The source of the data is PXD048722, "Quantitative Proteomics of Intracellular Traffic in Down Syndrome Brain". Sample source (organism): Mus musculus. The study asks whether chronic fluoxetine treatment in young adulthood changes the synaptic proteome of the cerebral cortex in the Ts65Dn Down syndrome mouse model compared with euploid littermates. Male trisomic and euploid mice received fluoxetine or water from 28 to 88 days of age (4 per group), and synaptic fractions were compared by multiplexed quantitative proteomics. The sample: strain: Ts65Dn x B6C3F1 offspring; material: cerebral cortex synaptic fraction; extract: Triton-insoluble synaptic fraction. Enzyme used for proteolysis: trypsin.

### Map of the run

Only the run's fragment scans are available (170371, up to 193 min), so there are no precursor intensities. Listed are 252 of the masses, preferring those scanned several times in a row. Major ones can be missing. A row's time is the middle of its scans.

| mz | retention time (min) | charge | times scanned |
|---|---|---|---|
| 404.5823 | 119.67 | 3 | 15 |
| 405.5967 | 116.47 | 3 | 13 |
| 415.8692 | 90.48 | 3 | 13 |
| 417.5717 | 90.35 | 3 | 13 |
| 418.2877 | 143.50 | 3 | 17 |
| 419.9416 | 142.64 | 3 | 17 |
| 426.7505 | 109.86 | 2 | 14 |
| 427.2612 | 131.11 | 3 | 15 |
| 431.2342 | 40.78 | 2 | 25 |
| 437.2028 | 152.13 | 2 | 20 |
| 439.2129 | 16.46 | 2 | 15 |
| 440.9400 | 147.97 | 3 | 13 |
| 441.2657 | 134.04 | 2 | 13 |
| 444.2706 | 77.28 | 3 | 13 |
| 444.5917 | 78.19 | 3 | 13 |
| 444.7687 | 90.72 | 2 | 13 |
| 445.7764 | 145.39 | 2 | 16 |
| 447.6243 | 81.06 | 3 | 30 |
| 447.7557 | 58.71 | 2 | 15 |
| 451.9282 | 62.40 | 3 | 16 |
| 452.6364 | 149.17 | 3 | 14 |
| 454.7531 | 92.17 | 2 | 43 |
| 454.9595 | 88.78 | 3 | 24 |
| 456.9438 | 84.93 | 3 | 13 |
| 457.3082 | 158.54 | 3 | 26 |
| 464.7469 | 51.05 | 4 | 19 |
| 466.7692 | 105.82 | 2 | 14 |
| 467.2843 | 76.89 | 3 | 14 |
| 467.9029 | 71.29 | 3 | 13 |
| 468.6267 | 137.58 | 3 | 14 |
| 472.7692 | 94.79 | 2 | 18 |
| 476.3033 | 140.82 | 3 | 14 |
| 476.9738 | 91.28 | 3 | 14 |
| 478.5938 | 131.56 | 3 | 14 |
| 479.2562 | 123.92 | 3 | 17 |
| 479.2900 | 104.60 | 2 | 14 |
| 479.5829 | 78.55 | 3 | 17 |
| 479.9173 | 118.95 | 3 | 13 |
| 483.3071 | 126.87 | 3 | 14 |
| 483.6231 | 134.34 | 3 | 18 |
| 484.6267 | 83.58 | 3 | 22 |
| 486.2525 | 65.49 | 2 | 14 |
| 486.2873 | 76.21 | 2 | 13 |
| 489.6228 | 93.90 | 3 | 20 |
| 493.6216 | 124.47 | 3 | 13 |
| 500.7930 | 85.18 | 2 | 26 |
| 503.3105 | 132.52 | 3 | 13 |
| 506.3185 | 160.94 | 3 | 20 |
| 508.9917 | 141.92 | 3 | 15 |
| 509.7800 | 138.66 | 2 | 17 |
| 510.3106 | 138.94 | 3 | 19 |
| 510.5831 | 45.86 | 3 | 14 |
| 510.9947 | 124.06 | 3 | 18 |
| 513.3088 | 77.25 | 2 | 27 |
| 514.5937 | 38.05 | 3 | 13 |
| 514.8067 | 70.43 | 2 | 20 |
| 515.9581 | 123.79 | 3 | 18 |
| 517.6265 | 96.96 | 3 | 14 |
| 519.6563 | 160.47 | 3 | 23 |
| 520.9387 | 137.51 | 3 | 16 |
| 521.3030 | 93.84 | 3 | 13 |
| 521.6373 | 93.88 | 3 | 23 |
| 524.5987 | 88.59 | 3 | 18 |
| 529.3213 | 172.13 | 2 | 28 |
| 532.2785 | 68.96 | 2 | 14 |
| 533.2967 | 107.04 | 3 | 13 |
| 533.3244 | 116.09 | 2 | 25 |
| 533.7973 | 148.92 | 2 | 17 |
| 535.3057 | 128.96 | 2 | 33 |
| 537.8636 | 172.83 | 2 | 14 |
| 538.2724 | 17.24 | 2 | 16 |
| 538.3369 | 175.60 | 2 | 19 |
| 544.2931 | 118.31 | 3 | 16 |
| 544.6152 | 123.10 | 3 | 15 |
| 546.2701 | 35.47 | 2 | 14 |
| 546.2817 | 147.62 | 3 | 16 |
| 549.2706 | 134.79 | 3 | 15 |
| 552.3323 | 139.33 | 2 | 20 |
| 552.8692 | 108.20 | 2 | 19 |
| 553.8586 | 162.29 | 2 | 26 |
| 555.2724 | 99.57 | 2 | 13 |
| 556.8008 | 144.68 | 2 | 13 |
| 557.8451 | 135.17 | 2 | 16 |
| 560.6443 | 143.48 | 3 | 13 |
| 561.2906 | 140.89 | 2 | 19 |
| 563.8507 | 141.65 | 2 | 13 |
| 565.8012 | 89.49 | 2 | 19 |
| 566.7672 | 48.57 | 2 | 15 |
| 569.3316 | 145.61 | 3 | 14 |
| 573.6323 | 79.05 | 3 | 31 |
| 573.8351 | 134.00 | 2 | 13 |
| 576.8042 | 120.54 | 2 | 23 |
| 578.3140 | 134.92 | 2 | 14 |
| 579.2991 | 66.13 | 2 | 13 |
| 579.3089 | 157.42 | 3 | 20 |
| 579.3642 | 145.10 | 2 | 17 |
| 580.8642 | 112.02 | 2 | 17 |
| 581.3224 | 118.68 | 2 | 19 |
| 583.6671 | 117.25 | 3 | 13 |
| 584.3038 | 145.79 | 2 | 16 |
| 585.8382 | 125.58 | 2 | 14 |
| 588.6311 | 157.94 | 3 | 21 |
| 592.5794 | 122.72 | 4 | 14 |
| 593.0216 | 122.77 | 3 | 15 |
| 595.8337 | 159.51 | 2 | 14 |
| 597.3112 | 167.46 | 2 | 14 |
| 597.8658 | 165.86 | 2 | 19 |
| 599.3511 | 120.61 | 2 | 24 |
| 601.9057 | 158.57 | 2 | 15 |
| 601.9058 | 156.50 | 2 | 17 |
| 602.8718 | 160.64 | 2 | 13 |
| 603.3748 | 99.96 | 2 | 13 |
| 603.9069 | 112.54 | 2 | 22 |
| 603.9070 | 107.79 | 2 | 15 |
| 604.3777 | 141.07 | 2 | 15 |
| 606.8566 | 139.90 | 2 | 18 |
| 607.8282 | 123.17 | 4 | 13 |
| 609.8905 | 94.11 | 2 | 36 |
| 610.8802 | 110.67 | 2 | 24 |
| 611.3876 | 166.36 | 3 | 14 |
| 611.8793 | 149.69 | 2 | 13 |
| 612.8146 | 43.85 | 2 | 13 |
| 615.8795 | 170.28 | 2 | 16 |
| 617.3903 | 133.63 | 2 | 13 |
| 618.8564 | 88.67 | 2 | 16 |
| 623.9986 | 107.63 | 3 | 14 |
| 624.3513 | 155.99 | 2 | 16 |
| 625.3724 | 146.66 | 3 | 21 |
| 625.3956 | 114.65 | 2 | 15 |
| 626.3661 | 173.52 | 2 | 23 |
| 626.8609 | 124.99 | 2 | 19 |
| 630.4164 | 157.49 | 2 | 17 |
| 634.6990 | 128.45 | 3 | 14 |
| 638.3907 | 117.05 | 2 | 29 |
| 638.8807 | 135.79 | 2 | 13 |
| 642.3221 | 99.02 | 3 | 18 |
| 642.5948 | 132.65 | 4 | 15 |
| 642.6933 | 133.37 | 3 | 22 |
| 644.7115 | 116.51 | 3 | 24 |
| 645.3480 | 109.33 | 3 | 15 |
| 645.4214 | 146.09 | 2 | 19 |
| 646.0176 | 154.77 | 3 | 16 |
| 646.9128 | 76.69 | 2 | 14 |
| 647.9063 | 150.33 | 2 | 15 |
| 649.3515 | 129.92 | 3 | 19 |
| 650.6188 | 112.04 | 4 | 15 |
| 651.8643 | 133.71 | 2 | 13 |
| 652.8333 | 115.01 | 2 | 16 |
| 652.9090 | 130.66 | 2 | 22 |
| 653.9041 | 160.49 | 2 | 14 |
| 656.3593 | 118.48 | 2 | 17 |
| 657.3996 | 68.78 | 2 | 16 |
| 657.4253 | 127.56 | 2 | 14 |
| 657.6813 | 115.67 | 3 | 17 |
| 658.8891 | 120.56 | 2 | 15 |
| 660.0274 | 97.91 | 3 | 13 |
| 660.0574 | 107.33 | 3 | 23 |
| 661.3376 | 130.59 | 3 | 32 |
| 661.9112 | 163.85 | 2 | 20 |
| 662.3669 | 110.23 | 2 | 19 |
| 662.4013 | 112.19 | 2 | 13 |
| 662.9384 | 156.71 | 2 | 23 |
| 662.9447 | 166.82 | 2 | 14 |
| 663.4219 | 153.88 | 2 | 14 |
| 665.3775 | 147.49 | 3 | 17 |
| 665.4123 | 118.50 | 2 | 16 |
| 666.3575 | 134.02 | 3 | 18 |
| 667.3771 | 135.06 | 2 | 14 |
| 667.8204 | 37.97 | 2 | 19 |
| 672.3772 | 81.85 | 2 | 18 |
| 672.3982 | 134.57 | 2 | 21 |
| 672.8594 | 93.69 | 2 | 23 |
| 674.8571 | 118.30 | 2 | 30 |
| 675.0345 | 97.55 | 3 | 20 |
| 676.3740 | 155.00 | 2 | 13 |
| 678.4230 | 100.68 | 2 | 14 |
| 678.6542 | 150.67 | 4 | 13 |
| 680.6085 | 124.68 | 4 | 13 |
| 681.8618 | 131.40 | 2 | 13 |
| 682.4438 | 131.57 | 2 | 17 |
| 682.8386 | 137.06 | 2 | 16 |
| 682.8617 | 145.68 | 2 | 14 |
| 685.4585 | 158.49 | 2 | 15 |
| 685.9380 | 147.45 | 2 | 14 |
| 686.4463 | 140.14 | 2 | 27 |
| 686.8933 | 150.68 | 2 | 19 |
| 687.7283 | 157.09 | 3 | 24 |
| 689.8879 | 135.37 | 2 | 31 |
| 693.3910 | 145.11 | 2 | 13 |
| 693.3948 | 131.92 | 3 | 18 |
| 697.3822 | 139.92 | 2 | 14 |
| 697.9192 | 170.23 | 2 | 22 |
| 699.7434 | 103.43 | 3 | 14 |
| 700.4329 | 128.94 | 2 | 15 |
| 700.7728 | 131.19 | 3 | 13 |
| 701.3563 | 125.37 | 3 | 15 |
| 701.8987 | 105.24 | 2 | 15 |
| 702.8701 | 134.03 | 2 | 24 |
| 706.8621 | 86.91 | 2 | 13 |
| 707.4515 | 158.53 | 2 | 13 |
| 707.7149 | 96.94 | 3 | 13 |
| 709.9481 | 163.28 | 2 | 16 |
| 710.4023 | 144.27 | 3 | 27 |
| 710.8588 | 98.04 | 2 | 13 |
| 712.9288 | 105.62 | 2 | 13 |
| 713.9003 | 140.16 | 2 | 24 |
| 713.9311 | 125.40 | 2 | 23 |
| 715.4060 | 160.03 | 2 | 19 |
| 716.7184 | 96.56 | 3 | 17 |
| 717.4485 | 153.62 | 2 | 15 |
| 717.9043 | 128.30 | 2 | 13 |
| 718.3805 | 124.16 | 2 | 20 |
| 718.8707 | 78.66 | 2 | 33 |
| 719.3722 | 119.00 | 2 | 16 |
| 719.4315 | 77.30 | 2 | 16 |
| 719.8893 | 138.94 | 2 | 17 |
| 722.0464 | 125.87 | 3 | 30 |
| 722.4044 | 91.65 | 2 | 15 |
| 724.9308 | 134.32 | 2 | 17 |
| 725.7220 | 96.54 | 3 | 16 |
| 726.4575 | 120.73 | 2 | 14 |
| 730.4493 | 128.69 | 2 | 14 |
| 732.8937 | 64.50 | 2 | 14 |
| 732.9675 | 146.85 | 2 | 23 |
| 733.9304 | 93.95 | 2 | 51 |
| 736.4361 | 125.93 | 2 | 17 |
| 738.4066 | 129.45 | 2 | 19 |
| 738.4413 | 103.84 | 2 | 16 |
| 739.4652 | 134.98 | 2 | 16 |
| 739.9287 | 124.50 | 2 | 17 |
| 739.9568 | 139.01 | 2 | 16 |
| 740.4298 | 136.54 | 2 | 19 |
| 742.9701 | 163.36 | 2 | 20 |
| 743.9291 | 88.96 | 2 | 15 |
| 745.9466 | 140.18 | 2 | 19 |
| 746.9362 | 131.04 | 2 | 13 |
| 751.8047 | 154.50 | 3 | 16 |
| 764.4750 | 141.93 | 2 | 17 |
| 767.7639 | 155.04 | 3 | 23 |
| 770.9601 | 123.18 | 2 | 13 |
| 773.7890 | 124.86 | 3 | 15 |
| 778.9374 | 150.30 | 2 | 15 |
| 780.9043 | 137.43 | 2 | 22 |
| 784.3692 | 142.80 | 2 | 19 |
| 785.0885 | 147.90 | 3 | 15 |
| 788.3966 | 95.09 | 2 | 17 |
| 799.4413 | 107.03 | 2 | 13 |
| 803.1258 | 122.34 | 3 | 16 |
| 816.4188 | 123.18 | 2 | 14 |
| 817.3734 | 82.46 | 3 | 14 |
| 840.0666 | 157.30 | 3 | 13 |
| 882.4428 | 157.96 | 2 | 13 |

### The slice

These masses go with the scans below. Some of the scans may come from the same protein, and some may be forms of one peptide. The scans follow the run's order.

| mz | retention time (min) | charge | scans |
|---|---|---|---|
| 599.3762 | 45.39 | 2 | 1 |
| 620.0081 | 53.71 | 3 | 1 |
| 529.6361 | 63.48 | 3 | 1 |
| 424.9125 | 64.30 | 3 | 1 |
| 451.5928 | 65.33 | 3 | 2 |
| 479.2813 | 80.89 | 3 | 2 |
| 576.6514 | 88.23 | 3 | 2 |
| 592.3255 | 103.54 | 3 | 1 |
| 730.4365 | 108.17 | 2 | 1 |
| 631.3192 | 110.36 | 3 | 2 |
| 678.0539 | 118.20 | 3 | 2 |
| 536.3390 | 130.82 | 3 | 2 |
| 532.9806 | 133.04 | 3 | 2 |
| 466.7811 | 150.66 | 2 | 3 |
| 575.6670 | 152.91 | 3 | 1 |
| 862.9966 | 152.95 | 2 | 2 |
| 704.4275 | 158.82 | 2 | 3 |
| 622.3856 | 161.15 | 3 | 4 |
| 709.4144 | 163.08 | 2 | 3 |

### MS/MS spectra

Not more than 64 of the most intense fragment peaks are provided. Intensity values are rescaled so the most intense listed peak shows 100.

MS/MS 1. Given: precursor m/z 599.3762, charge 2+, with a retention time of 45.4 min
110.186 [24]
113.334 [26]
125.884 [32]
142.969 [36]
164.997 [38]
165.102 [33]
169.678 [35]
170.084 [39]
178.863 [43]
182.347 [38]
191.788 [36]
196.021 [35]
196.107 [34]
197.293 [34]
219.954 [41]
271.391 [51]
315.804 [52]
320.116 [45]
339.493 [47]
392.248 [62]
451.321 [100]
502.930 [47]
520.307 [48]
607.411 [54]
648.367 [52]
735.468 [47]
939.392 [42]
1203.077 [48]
Proposed peptides:
1) (tmtpro)-SAGAGVK(tmtpro), confident, 98%
Peak assignments: 392.248 [b_1] | 451.321 [y_1] | 520.307 [b_3] | 607.411 [y_3] | 648.367 [b_5] | 735.468 [y_5]

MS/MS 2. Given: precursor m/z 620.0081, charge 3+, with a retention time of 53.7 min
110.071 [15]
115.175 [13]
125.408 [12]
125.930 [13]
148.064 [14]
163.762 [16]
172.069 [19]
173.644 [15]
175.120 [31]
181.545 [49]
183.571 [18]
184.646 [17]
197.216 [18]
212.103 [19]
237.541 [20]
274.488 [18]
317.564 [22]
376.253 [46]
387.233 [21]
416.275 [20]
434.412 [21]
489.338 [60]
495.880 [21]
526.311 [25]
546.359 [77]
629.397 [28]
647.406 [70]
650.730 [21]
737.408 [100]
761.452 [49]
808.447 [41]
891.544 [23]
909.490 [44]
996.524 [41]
Proposed peptides:
1) (tmtpro)-ALGTNTSTAPNHTLR, confident, 99%
Peak assignments: 110.071 [imm H] | 175.120 [y_1] | 212.103 [internal PN] | 376.253 [b_1] | 489.338 [b_2] | 526.311 [y_4] | 546.359 [b_3] | 629.397 [b_4-H2O] | 647.406 [b_4] | 737.408 [y_6] | 761.452 [b_5] | 808.447 [y_7] | 909.490 [y_8] | 996.524 [y_9]

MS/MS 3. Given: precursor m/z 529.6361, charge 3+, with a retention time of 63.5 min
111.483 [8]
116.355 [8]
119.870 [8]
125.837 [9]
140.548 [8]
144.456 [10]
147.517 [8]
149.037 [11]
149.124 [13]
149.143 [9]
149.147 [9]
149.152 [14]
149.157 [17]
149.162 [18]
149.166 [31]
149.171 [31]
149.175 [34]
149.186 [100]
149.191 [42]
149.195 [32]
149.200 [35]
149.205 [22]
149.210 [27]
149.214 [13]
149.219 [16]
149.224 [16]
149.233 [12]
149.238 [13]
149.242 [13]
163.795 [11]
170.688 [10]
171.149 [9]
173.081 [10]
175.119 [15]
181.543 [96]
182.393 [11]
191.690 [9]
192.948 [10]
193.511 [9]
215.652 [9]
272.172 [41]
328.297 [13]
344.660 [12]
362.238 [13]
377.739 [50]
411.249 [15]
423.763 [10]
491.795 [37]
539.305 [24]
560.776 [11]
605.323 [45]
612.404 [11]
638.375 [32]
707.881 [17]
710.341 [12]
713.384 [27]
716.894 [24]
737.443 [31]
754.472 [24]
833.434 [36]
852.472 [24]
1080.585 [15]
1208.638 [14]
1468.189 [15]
Proposed peptides:
1) (tmtpro)-GQDLDVVQRPR, confident, 99%
Peak assignments: 175.119 [y_1] | 272.172 [y_2] | 362.238 [b_1] | 377.739 [y_6(2+)] | 411.249 [y_3-NH3] | 491.795 [y_8(2+)] | 539.305 [y_4-NH3] | 605.323 [b_3] | 638.375 [y_5-NH3] | 737.443 [y_6-NH3] | 754.472 [y_6] | 833.434 [b_5] | 852.472 [y_7-NH3] | 1080.585 [y_9-NH3] | 1208.638 [y_10-NH3]

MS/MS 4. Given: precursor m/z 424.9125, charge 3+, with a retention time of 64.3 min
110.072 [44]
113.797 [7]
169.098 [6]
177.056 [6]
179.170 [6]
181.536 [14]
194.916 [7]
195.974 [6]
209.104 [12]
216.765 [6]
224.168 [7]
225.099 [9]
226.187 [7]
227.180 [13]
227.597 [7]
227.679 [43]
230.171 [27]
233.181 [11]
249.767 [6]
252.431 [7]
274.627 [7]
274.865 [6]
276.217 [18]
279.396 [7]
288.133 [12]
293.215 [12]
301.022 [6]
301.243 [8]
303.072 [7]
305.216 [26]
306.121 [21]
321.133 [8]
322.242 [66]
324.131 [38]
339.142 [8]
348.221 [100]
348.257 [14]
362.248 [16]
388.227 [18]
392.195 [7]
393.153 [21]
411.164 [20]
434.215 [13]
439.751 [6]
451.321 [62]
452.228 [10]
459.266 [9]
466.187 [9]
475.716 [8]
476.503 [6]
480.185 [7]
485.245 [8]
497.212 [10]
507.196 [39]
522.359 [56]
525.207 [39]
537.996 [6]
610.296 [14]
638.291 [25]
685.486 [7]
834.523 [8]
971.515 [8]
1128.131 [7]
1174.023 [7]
Proposed peptides:
1) DAHSNLLAK(tmtpro), confident, 99%
Peak assignments: 110.072 [imm H] | 305.216 [intact tag] | 306.121 [b_3-H2O] | 321.133 [internal HSN-H2O] | 324.131 [b_3] | 339.142 [internal HSN] | 393.153 [b_4-H2O] | 411.164 [b_4] | 451.321 [y_1] | 452.228 [internal HSNL] | 497.212 [a_5] | 507.196 [b_5-H2O] | 522.359 [y_2] | 525.207 [b_5] | 610.296 [a_6] | 638.291 [b_6]

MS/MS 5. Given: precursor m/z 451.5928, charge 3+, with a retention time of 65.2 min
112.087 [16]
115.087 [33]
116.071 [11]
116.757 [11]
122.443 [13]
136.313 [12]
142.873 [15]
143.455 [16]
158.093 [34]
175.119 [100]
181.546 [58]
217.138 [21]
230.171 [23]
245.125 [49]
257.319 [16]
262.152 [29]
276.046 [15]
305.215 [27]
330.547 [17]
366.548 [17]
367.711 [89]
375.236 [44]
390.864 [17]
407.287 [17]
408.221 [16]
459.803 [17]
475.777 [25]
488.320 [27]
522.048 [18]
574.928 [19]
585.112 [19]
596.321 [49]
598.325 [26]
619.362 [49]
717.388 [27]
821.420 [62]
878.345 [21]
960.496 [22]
Proposed peptides:
1) (tmtpro)-ARSDMLLSR, confident, 99%
Peak assignments: 112.087 [imm R-NH3] | 158.093 [y_1-NH3] | 175.119 [y_1] | 245.125 [y_2-NH3] | 262.152 [y_2] | 305.215 [intact tag] | 367.711 [b_4(2+)] | 375.236 [y_3] | 488.320 [y_4] | 619.362 [y_5] | 717.388 [b_4-NH3] | 821.420 [y_7] | 960.496 [y_8-NH3]

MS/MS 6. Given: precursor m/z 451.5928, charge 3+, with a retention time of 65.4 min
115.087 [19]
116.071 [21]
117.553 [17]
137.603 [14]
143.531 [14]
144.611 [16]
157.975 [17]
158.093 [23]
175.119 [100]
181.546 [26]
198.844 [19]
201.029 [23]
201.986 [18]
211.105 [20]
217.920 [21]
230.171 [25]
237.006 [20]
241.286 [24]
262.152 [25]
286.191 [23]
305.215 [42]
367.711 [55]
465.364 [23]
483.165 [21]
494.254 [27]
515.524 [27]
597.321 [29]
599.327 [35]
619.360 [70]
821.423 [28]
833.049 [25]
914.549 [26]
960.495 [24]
The same precursor as scan 5 and at about the same time. The peaks in common include that scan's b_4(2+), y_1, y_2, y_5 and y_7.
Proposed peptides:
1) (tmtpro)-ARSDMLLSR, probable, 95%
Peak assignments: 158.093 [y_1-NH3] | 175.119 [y_1] | 262.152 [y_2] | 305.215 [intact tag] | 367.711 [b_4(2+)] | 619.360 [y_5] | 821.423 [y_7] | 960.495 [y_8-NH3]

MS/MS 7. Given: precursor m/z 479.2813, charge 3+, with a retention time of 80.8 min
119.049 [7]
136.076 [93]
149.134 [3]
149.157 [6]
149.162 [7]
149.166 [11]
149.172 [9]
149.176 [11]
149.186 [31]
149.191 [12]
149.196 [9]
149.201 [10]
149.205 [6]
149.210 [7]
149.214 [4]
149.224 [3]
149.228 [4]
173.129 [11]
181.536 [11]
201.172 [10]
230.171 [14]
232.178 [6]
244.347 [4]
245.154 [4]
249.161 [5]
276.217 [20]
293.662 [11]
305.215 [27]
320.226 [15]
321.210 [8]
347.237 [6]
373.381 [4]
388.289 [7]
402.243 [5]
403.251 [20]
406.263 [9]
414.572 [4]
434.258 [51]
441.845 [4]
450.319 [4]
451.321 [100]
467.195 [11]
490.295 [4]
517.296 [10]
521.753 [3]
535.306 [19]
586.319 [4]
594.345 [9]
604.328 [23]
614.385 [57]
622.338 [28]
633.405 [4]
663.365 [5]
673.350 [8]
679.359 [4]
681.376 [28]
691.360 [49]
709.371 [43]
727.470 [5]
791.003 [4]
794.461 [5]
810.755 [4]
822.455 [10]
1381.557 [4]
Proposed peptides:
1) (tmtpro)-ETSSLYK(tmtpro), confident, 98%
Peak assignments: 136.076 [imm Y] | 305.215 [intact tag] | 406.263 [a_1] | 434.258 [b_1] | 451.321 [y_1] | 517.296 [b_2-H2O] | 535.306 [b_2] | 594.345 [a_3] | 604.328 [b_3-H2O] | 614.385 [y_2] | 622.338 [b_3] | 681.376 [a_4] | 691.360 [b_4-H2O] | 709.371 [b_4] | 727.470 [y_3] | 794.461 [a_5] | 822.455 [b_5]

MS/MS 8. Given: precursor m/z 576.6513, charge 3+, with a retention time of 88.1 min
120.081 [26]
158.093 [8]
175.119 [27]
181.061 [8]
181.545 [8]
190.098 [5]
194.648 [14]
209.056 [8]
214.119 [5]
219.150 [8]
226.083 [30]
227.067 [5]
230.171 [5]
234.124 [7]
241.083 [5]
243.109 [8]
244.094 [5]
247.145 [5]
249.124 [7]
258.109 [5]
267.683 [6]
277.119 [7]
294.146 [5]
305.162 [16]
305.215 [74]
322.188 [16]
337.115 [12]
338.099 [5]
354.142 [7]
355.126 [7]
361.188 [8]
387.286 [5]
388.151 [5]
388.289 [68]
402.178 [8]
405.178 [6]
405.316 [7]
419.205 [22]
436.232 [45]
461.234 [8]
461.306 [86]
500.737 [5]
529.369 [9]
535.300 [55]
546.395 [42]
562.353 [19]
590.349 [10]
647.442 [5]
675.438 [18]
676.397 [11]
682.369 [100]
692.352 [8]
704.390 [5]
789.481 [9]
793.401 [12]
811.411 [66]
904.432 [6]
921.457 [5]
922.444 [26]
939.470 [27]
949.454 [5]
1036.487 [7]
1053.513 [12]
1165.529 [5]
Proposed peptides:
1) LK(tmtpro)ENQEFVNFR, confident, 99%
Peak assignments: 120.081 [imm F] | 158.093 [y_1-NH3] | 175.119 [y_1] | 214.119 [internal VN] | 219.150 [internal FV-CO] | 226.083 [internal EN-H2O] | 243.109 [internal NQ] | 244.094 [internal EN] | 247.145 [internal FV] | 249.124 [internal EF-CO] | 258.109 [internal QE] | 277.119 [internal EF] | 305.162 [y_2-NH3] | 305.215 [intact tag] | 322.188 [y_2] | 361.188 [internal FVN] | 405.178 [internal QEF] | 419.205 [y_3-NH3] | 436.232 [y_3] | 461.234 [y_7-H2O(2+)] | 529.369 [b_2-NH3] | 535.300 [y_4] | 546.395 [b_2] | 562.353 [internal K(tmtpro)E] | 647.442 [a_3] | 675.438 [b_3] | 676.397 [internal K(tmtpro)EN] | 682.369 [y_5] | 789.481 [b_4] | 793.401 [y_6-H2O] | 811.411 [y_6] | 921.457 [y_7-H2O] | 922.444 [y_7-NH3] | 939.470 [y_7] | 1036.487 [y_8-NH3] | 1053.513 [y_8] | 1165.529 [y_9-NH3]

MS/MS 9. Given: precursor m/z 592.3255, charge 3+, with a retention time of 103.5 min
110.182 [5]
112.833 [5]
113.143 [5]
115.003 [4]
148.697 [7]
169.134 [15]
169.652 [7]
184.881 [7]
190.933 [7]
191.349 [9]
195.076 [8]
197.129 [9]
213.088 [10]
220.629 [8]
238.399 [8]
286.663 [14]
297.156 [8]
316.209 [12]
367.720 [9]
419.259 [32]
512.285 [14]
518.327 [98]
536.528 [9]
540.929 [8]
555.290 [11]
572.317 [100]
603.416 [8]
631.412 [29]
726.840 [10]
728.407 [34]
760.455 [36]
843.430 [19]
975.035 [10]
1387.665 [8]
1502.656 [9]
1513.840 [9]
Proposed peptides:
1) (tmtpro)-NVLETADGVPVNSR, confident, 99%
Peak assignments: 169.134 [internal VP-CO] | 197.129 [internal VP] | 286.663 [y_5(2+)] | 419.259 [b_1] | 518.327 [b_2] | 555.290 [y_5-NH3] | 572.317 [y_5] | 603.416 [a_3] | 631.412 [b_3] | 728.407 [y_7] | 760.455 [b_4] | 843.430 [y_8]

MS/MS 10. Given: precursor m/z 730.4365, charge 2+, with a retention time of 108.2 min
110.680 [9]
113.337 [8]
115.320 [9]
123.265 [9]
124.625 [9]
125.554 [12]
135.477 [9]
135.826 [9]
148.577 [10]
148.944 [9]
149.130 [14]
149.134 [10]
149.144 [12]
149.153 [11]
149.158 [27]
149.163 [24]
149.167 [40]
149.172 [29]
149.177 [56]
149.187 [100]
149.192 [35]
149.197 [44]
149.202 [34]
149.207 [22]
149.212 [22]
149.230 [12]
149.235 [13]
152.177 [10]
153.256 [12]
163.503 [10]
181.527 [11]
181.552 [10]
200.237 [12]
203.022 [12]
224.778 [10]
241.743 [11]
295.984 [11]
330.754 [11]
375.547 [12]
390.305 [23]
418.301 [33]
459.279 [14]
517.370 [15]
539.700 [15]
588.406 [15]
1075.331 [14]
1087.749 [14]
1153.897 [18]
Proposed peptides:
1) (tmtpro)-IVAEYEK(tmtpro), likely, 65%
2) none of these, unlikely, 35%
Peak assignments: 390.305 [a_1] | 418.301 [b_1] | 517.370 [b_2] | 588.406 [b_3]

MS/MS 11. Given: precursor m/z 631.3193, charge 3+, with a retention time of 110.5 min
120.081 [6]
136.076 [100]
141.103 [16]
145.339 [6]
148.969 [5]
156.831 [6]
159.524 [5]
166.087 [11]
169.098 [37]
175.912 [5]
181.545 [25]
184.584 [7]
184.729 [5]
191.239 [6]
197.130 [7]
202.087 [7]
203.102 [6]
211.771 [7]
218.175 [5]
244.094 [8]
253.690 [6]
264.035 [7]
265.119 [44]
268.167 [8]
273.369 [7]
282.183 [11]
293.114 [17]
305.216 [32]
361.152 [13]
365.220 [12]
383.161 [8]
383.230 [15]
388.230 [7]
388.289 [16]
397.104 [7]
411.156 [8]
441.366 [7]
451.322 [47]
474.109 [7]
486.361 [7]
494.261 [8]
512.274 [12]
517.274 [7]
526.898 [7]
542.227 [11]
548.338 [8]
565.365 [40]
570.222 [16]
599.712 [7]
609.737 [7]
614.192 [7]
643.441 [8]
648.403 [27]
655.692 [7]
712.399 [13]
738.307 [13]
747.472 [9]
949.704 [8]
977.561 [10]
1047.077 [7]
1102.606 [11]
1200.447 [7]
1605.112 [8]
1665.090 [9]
Proposed peptides:
1) YEGGYPALTEVM(ox)NK(tmtpro), probable, 90%
Peak assignments: 136.076 [imm Y] | 244.094 [internal EGG] | 265.119 [a_2] | 282.183 [internal PAL] | 293.114 [b_2] | 305.216 [intact tag] | 383.230 [internal PALT] | 451.322 [y_1] | 512.274 [y_6-H2O(2+)] | 542.227 [a_5] | 548.338 [y_2-NH3] | 565.365 [y_2] | 570.222 [b_5] | 648.403 [y_3-CH4SO] | 712.399 [y_3] | 738.307 [b_7] | 747.472 [y_4-CH4SO] | 977.561 [y_6-CH4SO]

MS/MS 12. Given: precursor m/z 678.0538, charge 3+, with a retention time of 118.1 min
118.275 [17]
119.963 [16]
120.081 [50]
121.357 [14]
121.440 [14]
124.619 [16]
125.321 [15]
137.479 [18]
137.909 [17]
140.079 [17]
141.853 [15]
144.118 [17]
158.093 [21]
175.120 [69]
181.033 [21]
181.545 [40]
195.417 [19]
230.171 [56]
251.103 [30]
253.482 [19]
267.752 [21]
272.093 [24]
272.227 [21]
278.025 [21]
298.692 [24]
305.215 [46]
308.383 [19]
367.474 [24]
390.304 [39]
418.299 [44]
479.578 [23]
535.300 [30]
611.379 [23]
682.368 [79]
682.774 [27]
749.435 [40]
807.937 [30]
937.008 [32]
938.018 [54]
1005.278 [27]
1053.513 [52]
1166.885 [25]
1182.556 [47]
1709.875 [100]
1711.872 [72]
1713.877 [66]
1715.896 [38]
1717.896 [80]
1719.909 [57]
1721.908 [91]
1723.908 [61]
Relative to scan 8, this peptide measures about 304.21 Da heavier. Shared peaks include scan 8's y_1, y_4, y_5 and y_8.
Proposed peptides:
1) (tmtpro)-LK(tmtpro)ENQEFVNFR, confident, 99%
Peak assignments: 120.081 [imm F] | 158.093 [y_1-NH3] | 175.120 [y_1] | 305.215 [intact tag] | 390.304 [a_1] | 418.299 [b_1] | 535.300 [y_4] | 611.379 [b_5(2+)] | 682.368 [y_5] | 749.435 [b_7(2+)] | 807.937 [y_10(2+)] | 1053.513 [y_8] | 1182.556 [y_9]

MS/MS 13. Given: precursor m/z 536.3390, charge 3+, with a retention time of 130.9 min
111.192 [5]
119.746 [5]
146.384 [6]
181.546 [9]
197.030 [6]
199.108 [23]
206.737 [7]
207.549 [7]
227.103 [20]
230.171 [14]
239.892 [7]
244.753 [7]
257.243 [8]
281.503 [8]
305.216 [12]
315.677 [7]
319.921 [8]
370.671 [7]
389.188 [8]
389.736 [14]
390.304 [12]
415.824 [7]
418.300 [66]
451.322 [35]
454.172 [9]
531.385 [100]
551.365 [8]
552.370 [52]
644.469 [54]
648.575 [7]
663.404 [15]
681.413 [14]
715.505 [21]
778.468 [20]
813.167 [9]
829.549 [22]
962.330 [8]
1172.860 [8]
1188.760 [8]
Proposed peptides:
1) (tmtpro)-IIIANPETK(tmtpro), confident, 99%
Peak assignments: 199.108 [internal PE-CO] | 227.103 [internal PE] | 305.216 [intact tag] | 389.736 [y_4(2+)] | 390.304 [a_1] | 418.300 [b_1] | 451.322 [y_1] | 531.385 [b_2] | 552.370 [y_2] | 644.469 [b_3] | 663.404 [y_3-H2O] | 681.413 [y_3] | 715.505 [b_4] | 778.468 [y_4] | 829.549 [b_5]

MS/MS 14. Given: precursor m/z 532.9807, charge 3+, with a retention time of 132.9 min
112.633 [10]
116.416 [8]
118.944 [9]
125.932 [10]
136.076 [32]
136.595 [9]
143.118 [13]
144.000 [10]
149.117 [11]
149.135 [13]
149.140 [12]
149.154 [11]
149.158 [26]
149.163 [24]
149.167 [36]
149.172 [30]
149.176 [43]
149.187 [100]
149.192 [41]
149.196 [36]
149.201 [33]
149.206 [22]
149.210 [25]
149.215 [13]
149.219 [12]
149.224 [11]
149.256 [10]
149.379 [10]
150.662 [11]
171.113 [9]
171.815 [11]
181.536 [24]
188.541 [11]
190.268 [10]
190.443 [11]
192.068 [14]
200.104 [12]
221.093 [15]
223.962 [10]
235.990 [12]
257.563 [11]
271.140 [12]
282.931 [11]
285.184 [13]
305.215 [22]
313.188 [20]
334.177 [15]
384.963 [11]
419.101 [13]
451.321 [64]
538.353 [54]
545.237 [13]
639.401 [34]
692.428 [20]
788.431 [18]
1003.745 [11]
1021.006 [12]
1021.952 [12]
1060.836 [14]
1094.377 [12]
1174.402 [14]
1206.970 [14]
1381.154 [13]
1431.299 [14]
Proposed peptides:
1) YGLIQAAAVATSK(tmtpro), confident, 99%
Peak assignments: 136.076 [imm Y] | 221.093 [b_2] | 271.140 [internal QAA] | 305.215 [intact tag] | 313.188 [internal IQA] | 334.177 [b_3] | 451.321 [y_1] | 538.353 [y_2] | 639.401 [y_3] | 692.428 [y_4-H2O] | 788.431 [b_8]

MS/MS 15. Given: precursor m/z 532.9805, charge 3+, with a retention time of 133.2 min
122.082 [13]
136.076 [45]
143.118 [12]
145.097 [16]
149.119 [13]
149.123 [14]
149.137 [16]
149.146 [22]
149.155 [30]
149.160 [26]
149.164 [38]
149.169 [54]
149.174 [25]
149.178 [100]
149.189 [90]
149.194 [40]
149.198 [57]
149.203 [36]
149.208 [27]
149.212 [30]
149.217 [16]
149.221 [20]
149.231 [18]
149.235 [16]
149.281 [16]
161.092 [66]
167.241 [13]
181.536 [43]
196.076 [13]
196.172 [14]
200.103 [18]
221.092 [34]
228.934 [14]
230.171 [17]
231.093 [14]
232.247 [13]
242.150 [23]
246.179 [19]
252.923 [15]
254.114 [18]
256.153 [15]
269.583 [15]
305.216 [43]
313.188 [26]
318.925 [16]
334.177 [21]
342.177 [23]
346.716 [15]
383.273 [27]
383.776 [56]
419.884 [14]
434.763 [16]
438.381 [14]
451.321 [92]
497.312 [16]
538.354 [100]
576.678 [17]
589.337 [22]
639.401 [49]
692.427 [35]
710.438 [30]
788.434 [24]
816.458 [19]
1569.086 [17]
Same precursor as scan 14 and at about the same time. Shared peaks include scan 14's b_2, b_3, b_8, y_1, y_2 and y_3.
Proposed peptides:
1) YGLIQAAAVATSK(tmtpro), confident, 99%
Peak assignments: 136.076 [imm Y] | 221.092 [b_2] | 242.150 [internal AAV] | 305.216 [intact tag] | 313.188 [internal IQA] | 334.177 [b_3] | 342.177 [internal QAAA] | 346.716 [y_4-H2O(2+)] | 451.321 [y_1] | 538.354 [y_2] | 639.401 [y_3] | 692.427 [y_4-H2O] | 710.438 [y_4] | 788.434 [b_8]

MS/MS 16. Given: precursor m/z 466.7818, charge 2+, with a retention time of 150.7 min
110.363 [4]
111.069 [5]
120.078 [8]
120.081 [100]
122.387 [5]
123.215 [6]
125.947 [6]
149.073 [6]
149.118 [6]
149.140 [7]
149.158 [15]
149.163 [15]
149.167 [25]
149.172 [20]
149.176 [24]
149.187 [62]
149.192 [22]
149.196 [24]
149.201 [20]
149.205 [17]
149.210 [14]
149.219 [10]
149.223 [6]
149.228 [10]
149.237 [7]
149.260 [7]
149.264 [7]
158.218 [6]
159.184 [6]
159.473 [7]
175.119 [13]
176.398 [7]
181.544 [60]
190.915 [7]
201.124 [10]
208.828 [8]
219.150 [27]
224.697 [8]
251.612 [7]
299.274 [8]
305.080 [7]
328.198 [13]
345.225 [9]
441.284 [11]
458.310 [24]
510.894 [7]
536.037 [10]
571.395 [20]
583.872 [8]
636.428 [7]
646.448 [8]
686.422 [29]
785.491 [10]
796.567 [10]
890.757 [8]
Proposed peptides: none found

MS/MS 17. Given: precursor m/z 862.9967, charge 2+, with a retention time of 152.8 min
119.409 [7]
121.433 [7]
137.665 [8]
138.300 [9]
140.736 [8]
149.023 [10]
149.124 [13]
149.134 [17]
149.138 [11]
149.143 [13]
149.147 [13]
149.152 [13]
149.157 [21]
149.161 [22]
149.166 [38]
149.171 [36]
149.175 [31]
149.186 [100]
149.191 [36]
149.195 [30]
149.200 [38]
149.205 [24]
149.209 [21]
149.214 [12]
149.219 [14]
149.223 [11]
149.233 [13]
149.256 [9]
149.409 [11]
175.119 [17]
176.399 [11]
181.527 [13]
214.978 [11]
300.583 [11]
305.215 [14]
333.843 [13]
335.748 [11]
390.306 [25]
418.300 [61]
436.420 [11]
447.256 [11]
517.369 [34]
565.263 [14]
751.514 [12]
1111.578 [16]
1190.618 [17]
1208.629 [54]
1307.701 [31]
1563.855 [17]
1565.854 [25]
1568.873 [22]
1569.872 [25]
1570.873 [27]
Proposed peptides:
1) (tmtpro)-LVPSSYSAAVASLR, probable, 90%
Peak assignments: 175.119 [y_1] | 305.215 [intact tag] | 390.306 [a_1] | 418.300 [b_1] | 517.369 [b_2] | 1111.578 [y_11] | 1190.618 [y_12-H2O] | 1208.629 [y_12] | 1307.701 [y_13]

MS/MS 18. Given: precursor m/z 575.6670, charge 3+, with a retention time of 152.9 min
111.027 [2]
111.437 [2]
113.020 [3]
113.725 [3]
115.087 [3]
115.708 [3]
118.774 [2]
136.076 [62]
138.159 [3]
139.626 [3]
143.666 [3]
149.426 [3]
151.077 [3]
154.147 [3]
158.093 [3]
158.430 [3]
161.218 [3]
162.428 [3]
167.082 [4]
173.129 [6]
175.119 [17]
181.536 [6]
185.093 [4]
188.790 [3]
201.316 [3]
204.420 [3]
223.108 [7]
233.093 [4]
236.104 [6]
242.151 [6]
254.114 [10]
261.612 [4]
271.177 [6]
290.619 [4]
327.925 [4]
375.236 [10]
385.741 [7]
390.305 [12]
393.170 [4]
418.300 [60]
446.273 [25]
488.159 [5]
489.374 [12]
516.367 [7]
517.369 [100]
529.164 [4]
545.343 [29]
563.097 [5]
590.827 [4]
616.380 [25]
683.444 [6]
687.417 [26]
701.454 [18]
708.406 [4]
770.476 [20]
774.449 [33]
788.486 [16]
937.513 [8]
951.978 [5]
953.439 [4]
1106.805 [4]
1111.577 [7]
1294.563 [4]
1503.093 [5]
The same neutral mass as scan 17, in a different charge state and at about the same time. Recurring here: that scan's b_1, b_2, y_1 and y_11.
Proposed peptides:
1) (tmtpro)-LVPSSYSAAVASLR, confident, 99%
Peak assignments: 136.076 [imm Y] | 158.093 [y_1-NH3] | 167.082 [internal PS-H2O] | 175.119 [y_1] | 185.093 [internal PS] | 242.151 [internal AAV] | 271.177 [y_2-NH3] | 375.236 [y_3] | 390.305 [a_1] | 418.300 [b_1] | 446.273 [y_4] | 489.374 [a_2] | 517.369 [b_2] | 545.343 [y_5] | 616.380 [y_6] | 683.444 [b_4-H2O] | 687.417 [y_7] | 701.454 [b_4] | 770.476 [b_5-H2O] | 774.449 [y_8] | 788.486 [b_5] | 937.513 [y_9] | 1111.577 [y_11]

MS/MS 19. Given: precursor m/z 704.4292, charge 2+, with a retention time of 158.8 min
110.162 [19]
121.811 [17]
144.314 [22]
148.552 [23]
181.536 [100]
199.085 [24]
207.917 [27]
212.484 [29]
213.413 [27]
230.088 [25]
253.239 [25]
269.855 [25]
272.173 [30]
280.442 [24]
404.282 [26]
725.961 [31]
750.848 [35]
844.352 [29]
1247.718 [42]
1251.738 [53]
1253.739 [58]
Proposed peptides:
1) (tmtpro)-VVPAATHRPR, possible, 60%
2) none of these, possible, 40%
Peak assignments: 272.173 [y_2] | 404.282 [b_1]

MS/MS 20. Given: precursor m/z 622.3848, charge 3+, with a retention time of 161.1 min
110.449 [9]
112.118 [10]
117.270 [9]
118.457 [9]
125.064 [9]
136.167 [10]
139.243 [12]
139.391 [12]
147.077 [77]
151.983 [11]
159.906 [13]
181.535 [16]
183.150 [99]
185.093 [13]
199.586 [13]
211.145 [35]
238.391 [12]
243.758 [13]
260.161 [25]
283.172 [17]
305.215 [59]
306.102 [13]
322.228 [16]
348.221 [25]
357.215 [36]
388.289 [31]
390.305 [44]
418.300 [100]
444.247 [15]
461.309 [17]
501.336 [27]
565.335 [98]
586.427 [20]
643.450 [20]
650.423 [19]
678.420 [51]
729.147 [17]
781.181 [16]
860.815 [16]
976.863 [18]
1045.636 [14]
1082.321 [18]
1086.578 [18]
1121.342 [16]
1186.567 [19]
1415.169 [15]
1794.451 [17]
Proposed peptides:
1) (tmtpro)-IM(ox)IPLK(tmtpro)TSPLQ, confident, 99%
Peak assignments: 147.077 [y_1] | 260.161 [y_2] | 305.215 [intact tag] | 357.215 [y_3] | 390.305 [a_1] | 418.300 [b_1] | 444.247 [y_4] | 501.336 [b_2-CH4SO] | 565.335 [b_2] | 643.450 [internal PLK(tmtpro)] | 650.423 [a_3] | 678.420 [b_3]

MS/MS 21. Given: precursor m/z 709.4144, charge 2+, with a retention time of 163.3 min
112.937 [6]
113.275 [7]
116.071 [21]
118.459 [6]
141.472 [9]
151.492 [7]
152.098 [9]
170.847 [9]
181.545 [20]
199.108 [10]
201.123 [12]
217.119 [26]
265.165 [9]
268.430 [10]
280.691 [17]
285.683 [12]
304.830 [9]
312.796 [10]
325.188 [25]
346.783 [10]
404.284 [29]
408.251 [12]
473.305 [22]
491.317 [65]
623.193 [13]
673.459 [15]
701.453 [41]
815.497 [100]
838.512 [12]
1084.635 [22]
Proposed peptides:
1) (tmtpro)-VSPLNLSSVTP, confident, 99%
Peak assignments: 116.071 [y_1] | 199.108 [y_2-H2O] | 201.123 [internal LS] | 217.119 [y_2] | 325.188 [internal PLN] | 404.284 [b_1] | 473.305 [b_2-H2O] | 491.317 [b_2] | 673.459 [a_4] | 701.453 [b_4] | 815.497 [b_5] | 1084.635 [b_8-H2O]

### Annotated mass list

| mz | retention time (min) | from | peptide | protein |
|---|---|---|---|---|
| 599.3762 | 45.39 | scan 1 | (tmtpro)-SAGAGVK(tmtpro) | Tacc1 |
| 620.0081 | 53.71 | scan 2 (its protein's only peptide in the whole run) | (tmtpro)-ALGTNTSTAPNHTLR | Ranbp2 (rests on one peptide) |
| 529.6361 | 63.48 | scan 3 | (tmtpro)-GQDLDVVQRPR | Plxnb1 |
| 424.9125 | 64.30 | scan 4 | DAHSNLLAK(tmtpro) | Nipsnap2 |
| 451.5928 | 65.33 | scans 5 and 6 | (tmtpro)-ARSDMLLSR | Nipsnap2 |
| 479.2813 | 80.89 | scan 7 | (tmtpro)-ETSSLYK(tmtpro) | Nipsnap2 |
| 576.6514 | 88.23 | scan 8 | LK(tmtpro)ENQEFVNFR | Nipsnap2 |
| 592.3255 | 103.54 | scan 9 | (tmtpro)-NVLETADGVPVNSR | Dip2a |
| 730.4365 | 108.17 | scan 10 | (tmtpro)-IVAEYEK(tmtpro) (uncertain) | Tacc1 (or a close relative), if the peptide is right |
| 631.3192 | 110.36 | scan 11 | YEGGYPALTEVM(ox)NK(tmtpro) | Nipsnap2 |
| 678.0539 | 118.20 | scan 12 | (tmtpro)-LK(tmtpro)ENQEFVNFR | Nipsnap2 |
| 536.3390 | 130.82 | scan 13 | (tmtpro)-IIIANPETK(tmtpro) | a variant or close relative of Dip2a |
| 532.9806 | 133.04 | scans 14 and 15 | YGLIQAAAVATSK(tmtpro) | Plxnb1 |
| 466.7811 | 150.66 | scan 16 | unlabelled | - |
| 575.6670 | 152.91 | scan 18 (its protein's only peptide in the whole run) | (tmtpro)-LVPSSYSAAVASLR | Atp2b4 (rests on one peptide) |
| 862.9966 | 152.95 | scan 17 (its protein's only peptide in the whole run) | (tmtpro)-LVPSSYSAAVASLR | Atp2b4 (rests on one peptide) |
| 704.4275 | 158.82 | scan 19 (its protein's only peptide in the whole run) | (tmtpro)-VVPAATHRPR (uncertain) | Crhr2, if the peptide is right (rests on one peptide) |
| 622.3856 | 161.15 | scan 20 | (tmtpro)-IM(ox)IPLK(tmtpro)TSPLQ | Nipsnap2 |
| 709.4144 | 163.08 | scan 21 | (tmtpro)-VSPLNLSSVTP | Cdc23 |

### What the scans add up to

- Scans 3, 14 and 15: 2 peptides of Plexin-B1 (Plxnb1, Q8CJH3). These scans cover residues 273-285 and 1272-1282 of its 2119 residues.
- Scans 4, 5, 6, 7, 8, 11, 12 and 20: 6 peptides of Protein NipSnap homolog 2 (Nipsnap2, O55126). These scans cover residues 54-62, 64-70, 125-149, 151-159 and 271-281 of its 281 residues.
- Scans 9 and 13: 2 peptides of Disco-interacting protein 2 homolog A (Dip2a, Q8BWT5) or of its close relatives.